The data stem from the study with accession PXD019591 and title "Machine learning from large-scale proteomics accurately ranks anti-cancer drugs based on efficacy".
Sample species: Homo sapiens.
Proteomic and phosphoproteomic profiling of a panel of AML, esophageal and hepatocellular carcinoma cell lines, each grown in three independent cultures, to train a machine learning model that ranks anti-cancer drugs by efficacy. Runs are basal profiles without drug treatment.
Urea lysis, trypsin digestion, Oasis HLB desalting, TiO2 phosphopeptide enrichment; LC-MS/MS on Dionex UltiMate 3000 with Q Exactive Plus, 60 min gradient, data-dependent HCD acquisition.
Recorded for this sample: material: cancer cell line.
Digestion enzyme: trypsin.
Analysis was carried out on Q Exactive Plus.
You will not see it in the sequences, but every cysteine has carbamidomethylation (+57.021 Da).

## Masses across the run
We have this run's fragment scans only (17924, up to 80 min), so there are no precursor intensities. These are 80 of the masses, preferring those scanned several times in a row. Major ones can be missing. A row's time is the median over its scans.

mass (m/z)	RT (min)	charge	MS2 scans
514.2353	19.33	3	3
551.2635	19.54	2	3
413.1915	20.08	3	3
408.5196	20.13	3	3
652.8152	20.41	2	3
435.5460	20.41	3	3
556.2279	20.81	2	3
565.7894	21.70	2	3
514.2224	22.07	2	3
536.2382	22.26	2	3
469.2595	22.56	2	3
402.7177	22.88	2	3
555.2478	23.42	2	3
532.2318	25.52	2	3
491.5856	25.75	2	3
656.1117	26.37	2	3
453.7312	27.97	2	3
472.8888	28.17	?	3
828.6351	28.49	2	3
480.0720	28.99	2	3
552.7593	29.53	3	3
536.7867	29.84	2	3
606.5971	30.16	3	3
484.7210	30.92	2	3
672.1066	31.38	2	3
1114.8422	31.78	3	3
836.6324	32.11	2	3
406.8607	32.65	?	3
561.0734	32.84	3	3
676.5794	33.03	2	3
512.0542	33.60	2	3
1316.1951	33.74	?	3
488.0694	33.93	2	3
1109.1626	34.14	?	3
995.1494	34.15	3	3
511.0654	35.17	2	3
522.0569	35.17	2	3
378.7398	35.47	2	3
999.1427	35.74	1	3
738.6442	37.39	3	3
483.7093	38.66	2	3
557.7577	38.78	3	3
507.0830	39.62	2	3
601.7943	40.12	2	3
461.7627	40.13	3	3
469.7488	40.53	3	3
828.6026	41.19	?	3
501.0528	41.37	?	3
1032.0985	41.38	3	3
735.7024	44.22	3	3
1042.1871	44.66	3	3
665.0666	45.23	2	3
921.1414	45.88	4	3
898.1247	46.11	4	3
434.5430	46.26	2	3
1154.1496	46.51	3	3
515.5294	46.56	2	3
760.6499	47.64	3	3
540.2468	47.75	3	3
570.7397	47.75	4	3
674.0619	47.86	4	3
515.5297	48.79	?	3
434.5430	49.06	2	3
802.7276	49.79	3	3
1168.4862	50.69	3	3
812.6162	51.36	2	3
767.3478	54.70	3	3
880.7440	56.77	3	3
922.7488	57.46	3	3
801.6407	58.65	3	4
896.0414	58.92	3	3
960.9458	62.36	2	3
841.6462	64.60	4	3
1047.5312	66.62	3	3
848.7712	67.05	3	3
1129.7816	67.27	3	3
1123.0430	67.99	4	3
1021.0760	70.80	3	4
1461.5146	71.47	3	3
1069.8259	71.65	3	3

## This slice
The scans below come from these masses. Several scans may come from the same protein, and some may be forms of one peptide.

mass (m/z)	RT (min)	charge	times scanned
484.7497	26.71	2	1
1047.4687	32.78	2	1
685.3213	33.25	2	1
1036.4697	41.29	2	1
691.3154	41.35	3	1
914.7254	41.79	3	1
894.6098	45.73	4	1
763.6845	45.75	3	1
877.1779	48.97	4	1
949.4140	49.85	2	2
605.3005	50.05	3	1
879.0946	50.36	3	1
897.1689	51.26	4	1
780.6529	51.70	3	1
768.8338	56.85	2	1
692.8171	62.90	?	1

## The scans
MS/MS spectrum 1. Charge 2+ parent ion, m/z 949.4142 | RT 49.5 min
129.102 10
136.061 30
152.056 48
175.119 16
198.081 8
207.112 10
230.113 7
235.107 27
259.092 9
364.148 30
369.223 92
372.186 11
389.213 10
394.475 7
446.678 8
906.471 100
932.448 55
Candidate: SFEVEEVET[Phospho]PNSTPPR
Reliability: favoured
Lower-ranked matches: SFEVEEVETPNST[Phospho]PPR [outside chance]; SFEVEEVETPNS[Phospho]TPPR [outside chance]
Too few site-determining ions to place the modification firmly.
Peaks accounted for (first sequence):
| m/z | ion |
|---|---|
| 369.223 | y3 |
| 364.148 | b3 |
| 235.107 | b2 |
| 175.119 | y1 |
| 207.112 | a2 |

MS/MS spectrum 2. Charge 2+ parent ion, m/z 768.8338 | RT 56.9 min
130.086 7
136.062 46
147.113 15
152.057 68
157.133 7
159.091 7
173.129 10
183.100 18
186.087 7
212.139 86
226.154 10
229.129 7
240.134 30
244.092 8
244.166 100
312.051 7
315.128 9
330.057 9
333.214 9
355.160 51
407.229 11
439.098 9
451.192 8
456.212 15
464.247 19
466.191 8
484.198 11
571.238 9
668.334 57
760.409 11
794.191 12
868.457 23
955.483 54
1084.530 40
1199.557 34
Candidate: GS[Phospho]LDESSLGFGYPK
Reliability: secure
Lower-ranked matches: none close
Peaks accounted for:
| m/z | ion |
|---|---|
| 244.166 | y2 |
| 668.334 | y6 |
| 955.483 | y9 |
| 355.160 | b4-H3PO4 |
| 1084.530 | y10 |
| 1199.557 | y11 |
| 240.134 | b3-H3PO4 |
| 868.457 | y8 |
| 464.247 | y4 |
| 147.113 | y1 |
| 407.229 | y3 |
| 226.154 | y2-H2O |
| 571.238 | b6-H3PO4 |
| 130.086 | y1-NH3 |

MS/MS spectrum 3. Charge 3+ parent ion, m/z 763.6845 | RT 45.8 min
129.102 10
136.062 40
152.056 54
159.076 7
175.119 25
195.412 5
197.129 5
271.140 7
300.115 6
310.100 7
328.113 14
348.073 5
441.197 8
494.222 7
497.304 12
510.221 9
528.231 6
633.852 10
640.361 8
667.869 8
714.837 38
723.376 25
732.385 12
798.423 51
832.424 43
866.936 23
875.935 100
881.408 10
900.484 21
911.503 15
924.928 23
Candidate: [Gln->pyro-Glu]-QSELSAEES[Phospho]PEKLGTSQLHR
Reliability: probable
Lower-ranked matches: none close
Peaks accounted for:
| m/z | ion |
|---|---|
| 875.935 | y16-H3PO4(2+) |
| 798.423 | y7 |
| 832.424 | y15-H3PO4(2+) |
| 175.119 | y1 |
| 924.928 | y16(2+) |
| 911.503 | y8 |
| 328.113 | b3 |
| 732.385 | y13-H3PO4(2+) |
| 881.408 | y15(2+) |
| 510.221 | b5-H2O |
| 441.197 | b4 |
| 667.869 | y12-H3PO4(2+) |
| 640.361 | y5 |
| 310.100 | b3-H2O |
| 159.076 | int. SA |
| 300.115 | a3 |
| 528.231 | b5 |

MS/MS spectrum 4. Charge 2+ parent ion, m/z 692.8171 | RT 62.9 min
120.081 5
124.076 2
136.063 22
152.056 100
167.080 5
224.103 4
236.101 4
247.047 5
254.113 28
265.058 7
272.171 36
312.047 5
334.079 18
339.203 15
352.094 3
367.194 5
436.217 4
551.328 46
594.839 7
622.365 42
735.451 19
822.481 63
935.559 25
Candidate: S[Phospho]PSLSLAPLS[Phospho]PR
Reliability: secure
Lower-ranked matches: none close
Peaks accounted for:
| m/z | ion |
|---|---|
| 822.481 | y8-H3PO4 |
| 551.328 | y5-H3PO4 |
| 622.365 | y6-H3PO4 |
| 272.171 | y2 |
| 254.113 | b3-H3PO4 |
| 935.559 | y9-H3PO4 |
| 735.451 | y7-H3PO4 |
| 334.079 | b3-H2O |
| 265.058 | b2 |
| 247.047 | b2-H2O |
| 167.080 | b2-H3PO4 |
| 367.194 | b4-H3PO4 |
| 352.094 | b3 |

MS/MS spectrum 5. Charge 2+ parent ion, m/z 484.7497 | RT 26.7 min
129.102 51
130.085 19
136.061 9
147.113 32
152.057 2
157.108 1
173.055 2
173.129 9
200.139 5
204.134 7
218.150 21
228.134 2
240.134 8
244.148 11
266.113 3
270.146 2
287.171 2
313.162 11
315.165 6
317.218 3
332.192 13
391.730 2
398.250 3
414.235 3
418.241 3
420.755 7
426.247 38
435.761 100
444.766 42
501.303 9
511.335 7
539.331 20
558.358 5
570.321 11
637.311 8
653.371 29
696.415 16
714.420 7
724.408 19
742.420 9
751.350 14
Candidate: RSS[Phospho]LLNAK
Reliability: uncertain
Lower-ranked matches: RS[Phospho]SLLNAK [outside chance]; RS[Phospho]SILNAK [outside chance]
Peaks accounted for (first sequence):
| m/z | ion |
|---|---|
| 435.761 | precursor-H3PO4(2+) |
| 129.102 | y1-H2O |
| 426.247 | b4-H3PO4 |
| 147.113 | y1 |
| 653.371 | b6-H3PO4 |
| 218.150 | y2 |
| 539.331 | b5-H3PO4 |
| 130.085 | y1-NH3 |
| 724.408 | b7-H3PO4 |
| 751.350 | b6 |
| 332.192 | y3 |
| 313.162 | b3-H3PO4 |
| 637.311 | b5 |
| 714.420 | y7-H3PO4 |
| 315.165 | y3-NH3 |
| 200.139 | y2-H2O |
| 558.358 | y5 |
| 228.134 | int. LN |

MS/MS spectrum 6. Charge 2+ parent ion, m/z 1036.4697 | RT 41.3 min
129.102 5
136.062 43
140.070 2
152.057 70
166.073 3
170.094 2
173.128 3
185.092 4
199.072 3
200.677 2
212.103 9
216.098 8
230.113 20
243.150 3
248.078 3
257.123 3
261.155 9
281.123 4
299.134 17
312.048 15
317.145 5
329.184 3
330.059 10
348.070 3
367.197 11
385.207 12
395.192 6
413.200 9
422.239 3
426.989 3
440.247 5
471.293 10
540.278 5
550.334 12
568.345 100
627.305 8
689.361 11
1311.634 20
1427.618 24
Candidate: QTSIQSPSSYGNSS[Phospho]PPLNK
Reliability: uncertain
Lower-ranked matches: QTSIQSPSSYGNS[Phospho]SPPLNK [outside chance]; QTSIQSPSS[Phospho]YGNSSPPLNK [outside chance]
Too few site-determining ions to place the modification firmly.
Peaks accounted for (first sequence):
| m/z | ion |
|---|---|
| 568.345 | y5 |
| 1427.618 | y13 |
| 230.113 | b2 |
| 299.134 | b3-H2O |
| 471.293 | y4 |
| 261.155 | y2 |
| 413.200 | b4-NH3 |
| 212.103 | b2-H2O |
| 216.098 | int. QS |
| 627.305 | b6-H2O |
| 317.145 | b3 |
| 540.278 | b5-H2O |
| 129.102 | y1-H2O |
| 185.092 | int. SP |
| 422.239 | int. PPLN |
| 329.184 | int. SIQ |

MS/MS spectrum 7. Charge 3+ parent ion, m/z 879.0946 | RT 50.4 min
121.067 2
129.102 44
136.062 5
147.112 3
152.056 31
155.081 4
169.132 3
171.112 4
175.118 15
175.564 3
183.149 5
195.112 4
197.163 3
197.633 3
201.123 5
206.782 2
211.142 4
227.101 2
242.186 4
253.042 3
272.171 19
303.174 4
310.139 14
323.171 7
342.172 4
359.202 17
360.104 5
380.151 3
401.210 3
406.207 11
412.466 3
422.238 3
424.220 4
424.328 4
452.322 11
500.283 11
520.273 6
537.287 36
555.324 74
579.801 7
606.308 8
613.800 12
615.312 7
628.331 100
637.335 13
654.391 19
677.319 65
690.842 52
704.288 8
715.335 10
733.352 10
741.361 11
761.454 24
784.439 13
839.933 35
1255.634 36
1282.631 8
Candidate: KIPIPET[Phospho]PPQTPPQVLDS[Phospho]PHQR
Reliability: probable
Lower-ranked matches: none close
Peaks accounted for:
| m/z | ion |
|---|---|
| 628.331 | y11-H3PO4(2+) |
| 677.319 | y11(2+) |
| 537.287 | y4 |
| 1255.634 | y11-H3PO4 |
| 839.933 | y15-H3PO4(2+) |
| 761.454 | b7-H3PO4 |
| 175.118 | y1 |
| 452.322 | b4 |
| 606.308 | y5-H3PO4 |
| 1282.631 | b11 |
| 704.288 | y5 |
| 579.801 | y10-H3PO4(2+) |
| 323.171 | int. PPQ |
| 183.149 | int. IP-CO |
| 242.186 | b2 |
| 211.142 | int. IP |
| 195.112 | int. PP |
| 424.328 | a4 |
| 303.174 | y2 |
| 424.220 | int. PPQT |
| 422.238 | int. PPQV |
| 227.101 | int. PE |

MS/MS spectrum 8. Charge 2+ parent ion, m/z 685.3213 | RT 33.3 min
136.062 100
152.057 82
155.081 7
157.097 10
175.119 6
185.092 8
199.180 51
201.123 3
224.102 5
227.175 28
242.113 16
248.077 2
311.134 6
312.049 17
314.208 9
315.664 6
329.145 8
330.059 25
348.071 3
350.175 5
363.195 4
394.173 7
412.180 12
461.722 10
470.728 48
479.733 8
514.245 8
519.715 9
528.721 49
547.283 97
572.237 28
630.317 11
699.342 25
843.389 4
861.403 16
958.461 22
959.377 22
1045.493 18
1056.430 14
Candidate: IISPGSST[Phospho]PSSTR
Reliability: probable
Lower-ranked matches: none close
Peaks accounted for:
| m/z | ion |
|---|---|
| 547.283 | y5 |
| 199.180 | a2 |
| 528.721 | y10(2+) |
| 227.175 | b2 |
| 572.237 | y11(2+) |
| 959.377 | y9 |
| 958.461 | y10-H3PO4 |
| 1045.493 | y11-H3PO4 |
| 861.403 | y9-H3PO4 |
| 242.113 | int. SPG |
| 1056.430 | y10 |
| 630.317 | y6-H3PO4 |
| 157.097 | int. SP-CO |
| 519.715 | y10-H2O(2+) |
| 314.208 | b3 |
| 479.733 | y10-H3PO4(2+) |
| 185.092 | int. SP |
| 329.145 | int. SPGS |
| 155.081 | int. PG |
| 315.664 | y6-H3PO4(2+) |
| 175.119 | y1 |
| 224.102 | int. SPG-H2O |
| 363.195 | y3 |
| 201.123 | int. IS |

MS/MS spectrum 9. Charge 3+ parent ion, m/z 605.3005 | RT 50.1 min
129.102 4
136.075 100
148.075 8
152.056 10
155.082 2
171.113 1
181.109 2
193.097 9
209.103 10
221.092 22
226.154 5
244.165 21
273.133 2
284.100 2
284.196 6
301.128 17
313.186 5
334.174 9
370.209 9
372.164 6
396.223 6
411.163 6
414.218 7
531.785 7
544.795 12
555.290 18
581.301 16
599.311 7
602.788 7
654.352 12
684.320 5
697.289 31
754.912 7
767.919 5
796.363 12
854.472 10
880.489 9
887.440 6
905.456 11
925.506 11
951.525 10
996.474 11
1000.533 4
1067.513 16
Candidate: YGLIYHASLVGQTS[Phospho]PK
Reliability: secure
Lower-ranked matches: none close
Peaks accounted for:
| m/z | ion |
|---|---|
| 136.075 | imm Y |
| 697.289 | y6 |
| 221.092 | b2 |
| 244.165 | y2 |
| 301.128 | int. YH |
| 1067.513 | y10 |
| 796.363 | y7 |
| 905.456 | b8 |
| 996.474 | y9 |
| 209.103 | int. HA |
| 334.174 | b3 |
| 193.097 | a2 |
| 602.788 | y11(2+) |
| 599.311 | y6-H3PO4 |
| 284.196 | int. GLI |
| 887.440 | b8-H2O |
| 411.163 | y3 |
| 372.164 | int. YHA |
| 313.186 | y3-H3PO4 |
| 226.154 | y2-H2O |
| 684.320 | y12(2+) |
| 129.102 | y1-H2O |
| 273.133 | int. YH-CO |
| 181.109 | int. HA-CO |
| 171.113 | int. GL |

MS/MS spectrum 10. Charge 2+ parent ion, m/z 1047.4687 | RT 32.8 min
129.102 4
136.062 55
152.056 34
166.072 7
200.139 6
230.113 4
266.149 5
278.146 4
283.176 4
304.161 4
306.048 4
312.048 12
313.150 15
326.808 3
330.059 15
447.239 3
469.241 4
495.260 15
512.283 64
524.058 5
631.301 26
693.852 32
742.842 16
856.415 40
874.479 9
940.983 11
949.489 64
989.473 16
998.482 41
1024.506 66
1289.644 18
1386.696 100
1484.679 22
Candidate: AKT[Phospho]QTPPVS[Phospho]PAPQPTEER
Reliability: uncertain
Lower-ranked matches: AKTQT[Phospho]PPVS[Phospho]PAPQPTEER [uncertain]
Too few site-determining ions to place the modification firmly.
Peaks accounted for (first sequence):
| m/z | ion |
|---|---|
| 1386.696 | y13-H3PO4 |
| 1024.506 | y9 |
| 512.283 | b5-H3PO4 |
| 998.482 | precursor-H3PO4(2+) |
| 856.415 | y7 |
| 693.852 | y13-H3PO4(2+) |
| 631.301 | y5 |
| 1484.679 | y13 |
| 1289.644 | y12-H3PO4 |
| 742.842 | y13(2+) |
| 200.139 | b2 |
| 266.149 | int. PAP |
| 283.176 | b3-H3PO4 |
| 230.113 | int. QT |
| 304.161 | y2 |

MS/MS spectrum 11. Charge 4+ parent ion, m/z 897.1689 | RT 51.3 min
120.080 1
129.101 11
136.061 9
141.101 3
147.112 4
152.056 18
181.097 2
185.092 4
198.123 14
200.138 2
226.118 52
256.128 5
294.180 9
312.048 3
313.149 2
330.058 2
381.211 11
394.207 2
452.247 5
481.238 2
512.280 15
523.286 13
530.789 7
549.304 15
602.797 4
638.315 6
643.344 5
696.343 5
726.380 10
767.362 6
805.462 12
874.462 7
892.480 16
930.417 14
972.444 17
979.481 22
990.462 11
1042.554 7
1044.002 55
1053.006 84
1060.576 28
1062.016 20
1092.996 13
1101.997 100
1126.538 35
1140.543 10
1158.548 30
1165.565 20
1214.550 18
Candidate: AKTQT[Phospho]PPVSPAPQPTEERLPSS[Phospho]PVYEDAASFK
Reliability: uncertain
Lower-ranked matches: AKT[Phospho]QTPPVSPAPQPTEERLPSS[Phospho]PVYEDAASFK [outside chance]; AKTQT[Phospho]PPVSPAPQPTEERLPS[Phospho]SPVYEDAASFK [outside chance]
Too few site-determining ions to place the modification firmly.
Peaks accounted for (first sequence):
| m/z | ion |
|---|---|
| 1101.997 | y19(2+) |
| 1053.006 | y19-H3PO4(2+) |
| 226.118 | int. PQ |
| 1126.538 | y10 |
| 1158.548 | b11 |
| 1060.576 | b11-H3PO4 |
| 1165.565 | y21-H3PO4(2+) |
| 1214.550 | y21(2+) |
| 972.444 | b9-H2O |
| 892.480 | b9-H3PO4 |
| 549.304 | int. PPVSPA |
| 512.280 | b5-H3PO4 |
| 930.417 | y8 |
| 198.123 | int. PQ-CO |
| 523.286 | y5 |
| 1092.996 | y19-H2O(2+) |
| 381.211 | y3 |
| 129.101 | y1-H2O |
| 990.462 | b9 |
| 726.380 | int. PTEERL |
| 1140.543 | b11-H2O |
| 294.180 | y2 |
| 530.789 | b11-H3PO4(2+) |
| 767.362 | y7 |
| 638.315 | y6 |
| 256.128 | int. SPA |
| 452.247 | y4 |
| 643.344 | b13-H3PO4(2+) |
| 185.092 | int. SP |
| 147.112 | y1 |
| 394.207 | int. PAPQ |
| 200.138 | b2 |
| 120.080 | imm F |

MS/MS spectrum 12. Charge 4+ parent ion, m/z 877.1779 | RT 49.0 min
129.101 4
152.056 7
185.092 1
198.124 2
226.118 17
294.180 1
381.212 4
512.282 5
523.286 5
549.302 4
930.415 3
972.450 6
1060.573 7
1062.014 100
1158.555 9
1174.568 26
Candidate: AKTQT[Phospho]PPVSPAPQPTEERLPSSPVYEDAASFK
Reliability: uncertain
Lower-ranked matches: AKTQTPPVS[Phospho]PAPQPTEERLPSSPVYEDAASFK [outside chance]; AKT[Phospho]QTPPVSPAPQPTEERLPSSPVYEDAASFK [outside chance]
Too few site-determining ions to place the modification firmly.
Peaks accounted for (first sequence):
| m/z | ion |
|---|---|
| 1062.014 | y19(2+) |
| 1174.568 | y21(2+) |
| 226.118 | int. PQ |
| 1158.555 | b11 |
| 1060.573 | b11-H3PO4 |
| 972.450 | b9-H2O |
| 523.286 | y5 |
| 512.282 | b5-H3PO4 |
| 381.212 | y3 |
| 549.302 | int. PPVSPA |
| 129.101 | y1-H2O |
| 930.415 | y8 |
| 198.124 | int. PQ-CO |
| 185.092 | int. SP |
| 294.180 | y2 |

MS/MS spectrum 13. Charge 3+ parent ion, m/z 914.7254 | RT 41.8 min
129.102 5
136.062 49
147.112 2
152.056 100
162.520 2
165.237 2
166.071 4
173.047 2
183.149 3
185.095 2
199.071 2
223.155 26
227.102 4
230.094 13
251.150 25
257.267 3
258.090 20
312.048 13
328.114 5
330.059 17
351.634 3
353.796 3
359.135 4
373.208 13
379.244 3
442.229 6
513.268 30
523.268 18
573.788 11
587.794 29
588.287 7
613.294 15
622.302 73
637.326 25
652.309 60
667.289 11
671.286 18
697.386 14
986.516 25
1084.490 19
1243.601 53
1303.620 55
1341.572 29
Candidate: HIKEEPLS[Phospho]EEEPCTSTAIAS[Phospho]PEK
Reliability: secure
Lower-ranked matches: none close
Peaks accounted for:
| m/z | ion |
|---|---|
| 622.302 | y12-H3PO4(2+) |
| 652.309 | b11-H3PO4(2+) |
| 1303.620 | b11-H3PO4 |
| 1243.601 | y12-H3PO4 |
| 513.268 | y5-H3PO4 |
| 1341.572 | y12 |
| 587.794 | b10-H3PO4(2+) |
| 223.155 | a2 |
| 986.516 | y10-H3PO4 |
| 637.326 | b5 |
| 251.150 | b2 |
| 258.090 | int. PC |
| 1084.490 | y10 |
| 671.286 | y12(2+) |
| 523.268 | b9-H3PO4(2+) |
| 697.386 | y7-H3PO4 |
| 230.094 | int. PC-CO |
| 373.208 | y3 |
| 442.229 | y4-H3PO4 |
| 129.102 | y1-H2O |
| 359.135 | int. PCT |
| 227.102 | int. EP |
| 379.244 | b3 |
| 147.112 | y1 |

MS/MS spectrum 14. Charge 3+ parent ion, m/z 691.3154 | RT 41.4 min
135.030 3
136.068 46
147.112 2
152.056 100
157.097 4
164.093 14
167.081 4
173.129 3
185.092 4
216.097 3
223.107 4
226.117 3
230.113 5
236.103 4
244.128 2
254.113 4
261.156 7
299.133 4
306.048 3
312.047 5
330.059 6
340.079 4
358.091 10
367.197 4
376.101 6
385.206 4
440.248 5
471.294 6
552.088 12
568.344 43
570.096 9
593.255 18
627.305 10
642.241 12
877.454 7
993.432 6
Candidate: QTSIQSPSSYGNSS[Phospho]PPLNK
Reliability: uncertain
Lower-ranked matches: QTSIQSPSSYGNS[Phospho]SPPLNK [outside chance]; QTSIQS[Phospho]PSSYGNSSPPLNK [outside chance]
Too few site-determining ions to place the modification firmly.
Peaks accounted for (first sequence):
| m/z | ion |
|---|---|
| 568.344 | y5 |
| 627.305 | b6-H2O |
| 261.156 | y2 |
| 993.432 | y9 |
| 471.294 | y4 |
| 230.113 | b2 |
| 299.133 | b3-H2O |
| 244.128 | y2-NH3 |
| 147.112 | y1 |

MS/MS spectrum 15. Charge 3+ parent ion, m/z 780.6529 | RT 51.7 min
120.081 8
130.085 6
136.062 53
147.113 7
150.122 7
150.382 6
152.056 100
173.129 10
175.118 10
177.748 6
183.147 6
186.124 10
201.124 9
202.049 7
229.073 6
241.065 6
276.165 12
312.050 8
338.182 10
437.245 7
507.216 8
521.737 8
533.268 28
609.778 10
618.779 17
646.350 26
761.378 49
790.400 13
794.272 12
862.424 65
Candidate: SLHGEFS[Phospho]ASDS[Phospho]SLTDIQETR
Reliability: outside chance
Lower-ranked matches: SLHGEFSAS[Phospho]DS[Phospho]SLTDIQETR [outside chance]; SLHGEFS[Phospho]ASDSS[Phospho]LTDIQETR [outside chance]; SLHGEFS[Phospho]AS[Phospho]DSSLTDIQETR [outside chance]
Too few site-determining ions to place the modification firmly.
Peaks accounted for (first sequence):
| m/z | ion |
|---|---|
| 862.424 | y7 |
| 761.378 | y6 |
| 533.268 | y4 |
| 646.350 | y5 |
| 276.165 | y2 |
| 173.129 | a2 |
| 175.118 | y1 |
| 338.182 | b3 |
| 201.124 | b2 |
| 507.216 | b10-H3PO4(2+) |
| 120.081 | imm F |

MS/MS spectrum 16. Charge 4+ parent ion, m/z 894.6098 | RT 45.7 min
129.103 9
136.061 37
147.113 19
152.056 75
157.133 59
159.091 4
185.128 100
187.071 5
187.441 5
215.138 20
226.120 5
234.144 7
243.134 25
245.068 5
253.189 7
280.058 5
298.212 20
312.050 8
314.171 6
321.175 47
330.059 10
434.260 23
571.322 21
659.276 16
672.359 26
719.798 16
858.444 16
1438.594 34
Candidate: IALESEGRPEEQM[Oxidation]ES[Phospho]DNCSGGDDDWTHLSSK
Reliability: outside chance
Lower-ranked matches: IALESEGRPEEQM[Oxidation]ESDNCS[Phospho]GGDDDWTHLSSK [outside chance]; IALES[Phospho]EGRPEEQM[Oxidation]ESDNCSGGDDDWTHLSSK [outside chance]
Too few site-determining ions to place the modification firmly.
Peaks accounted for (first sequence):
| m/z | ion |
|---|---|
| 185.128 | b2 |
| 157.133 | a2 |
| 321.175 | y3 |
| 672.359 | y6 |
| 243.134 | int. LE |
| 434.260 | y4 |
| 571.322 | y5 |
| 215.138 | int. LE-CO |
| 298.212 | b3 |
| 147.113 | y1 |
| 858.444 | y7 |
| 129.103 | y1-H2O |
| 234.144 | y2 |
| 314.171 | int. ALE |
| 187.071 | int. EG |
| 159.091 | imm W |

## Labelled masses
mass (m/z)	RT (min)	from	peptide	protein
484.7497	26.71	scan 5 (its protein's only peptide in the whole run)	RSS[Phospho]LLNAK (site uncertain)	MORC3 (or a close relative) (rests on one peptide)
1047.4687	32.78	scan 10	AKT[Phospho]QTPPVS[Phospho]PAPQPTEER (site uncertain)	CTTN
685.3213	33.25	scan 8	IISPGSST[Phospho]PSSTR	RPRD2
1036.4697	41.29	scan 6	QTSIQSPSSYGNSS[Phospho]PPLNK (uncertain)	TP63, if the peptide is right
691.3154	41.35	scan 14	QTSIQSPSSYGNSS[Phospho]PPLNK (site uncertain)	TP63
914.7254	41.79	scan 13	HIKEEPLS[Phospho]EEEPCTSTAIAS[Phospho]PEK	NOP58
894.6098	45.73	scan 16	IALESEGRPEEQM[Oxidation]ES[Phospho]DNCSGGDDDWTHLSSK (site uncertain)	SQSTM1
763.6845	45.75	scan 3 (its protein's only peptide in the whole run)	[Gln->pyro-Glu]-QSELSAEES[Phospho]PEKLGTSQLHR	CCDC93 (rests on one peptide)
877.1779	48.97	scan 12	AKTQT[Phospho]PPVSPAPQPTEERLPSSPVYEDAASFK (only a guess)	CTTN, if the peptide is right
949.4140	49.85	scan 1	SFEVEEVET[Phospho]PNSTPPR (site uncertain)	SEPTIN9
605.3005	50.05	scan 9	YGLIYHASLVGQTS[Phospho]PK	NOP58
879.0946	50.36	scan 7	KIPIPET[Phospho]PPQTPPQVLDS[Phospho]PHQR	CNKSR1
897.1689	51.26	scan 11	AKTQT[Phospho]PPVSPAPQPTEERLPSS[Phospho]PVYEDAASFK (uncertain)	CTTN, if the peptide is right
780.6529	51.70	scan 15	SLHGEFS[Phospho]ASDS[Phospho]SLTDIQETR (only a guess)	SIPA1L1, if the peptide is right
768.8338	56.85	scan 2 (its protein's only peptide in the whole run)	GS[Phospho]LDESSLGFGYPK	TRAF4 (rests on one peptide)
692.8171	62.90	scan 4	S[Phospho]PSLSLAPLS[Phospho]PR	CNKSR1

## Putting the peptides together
- Scans 4 and 7: 2 peptides of Connector enhancer of kinase suppressor of ras 1 (CNKSR1, Q969H4). These scans cover residues 283-316 of its 720 residues.
- Scans 9 and 13: 2 peptides of Nucleolar protein 58 (NOP58, Q9Y2X3). These scans cover residues 338-353 and 495-517 of its 529 residues.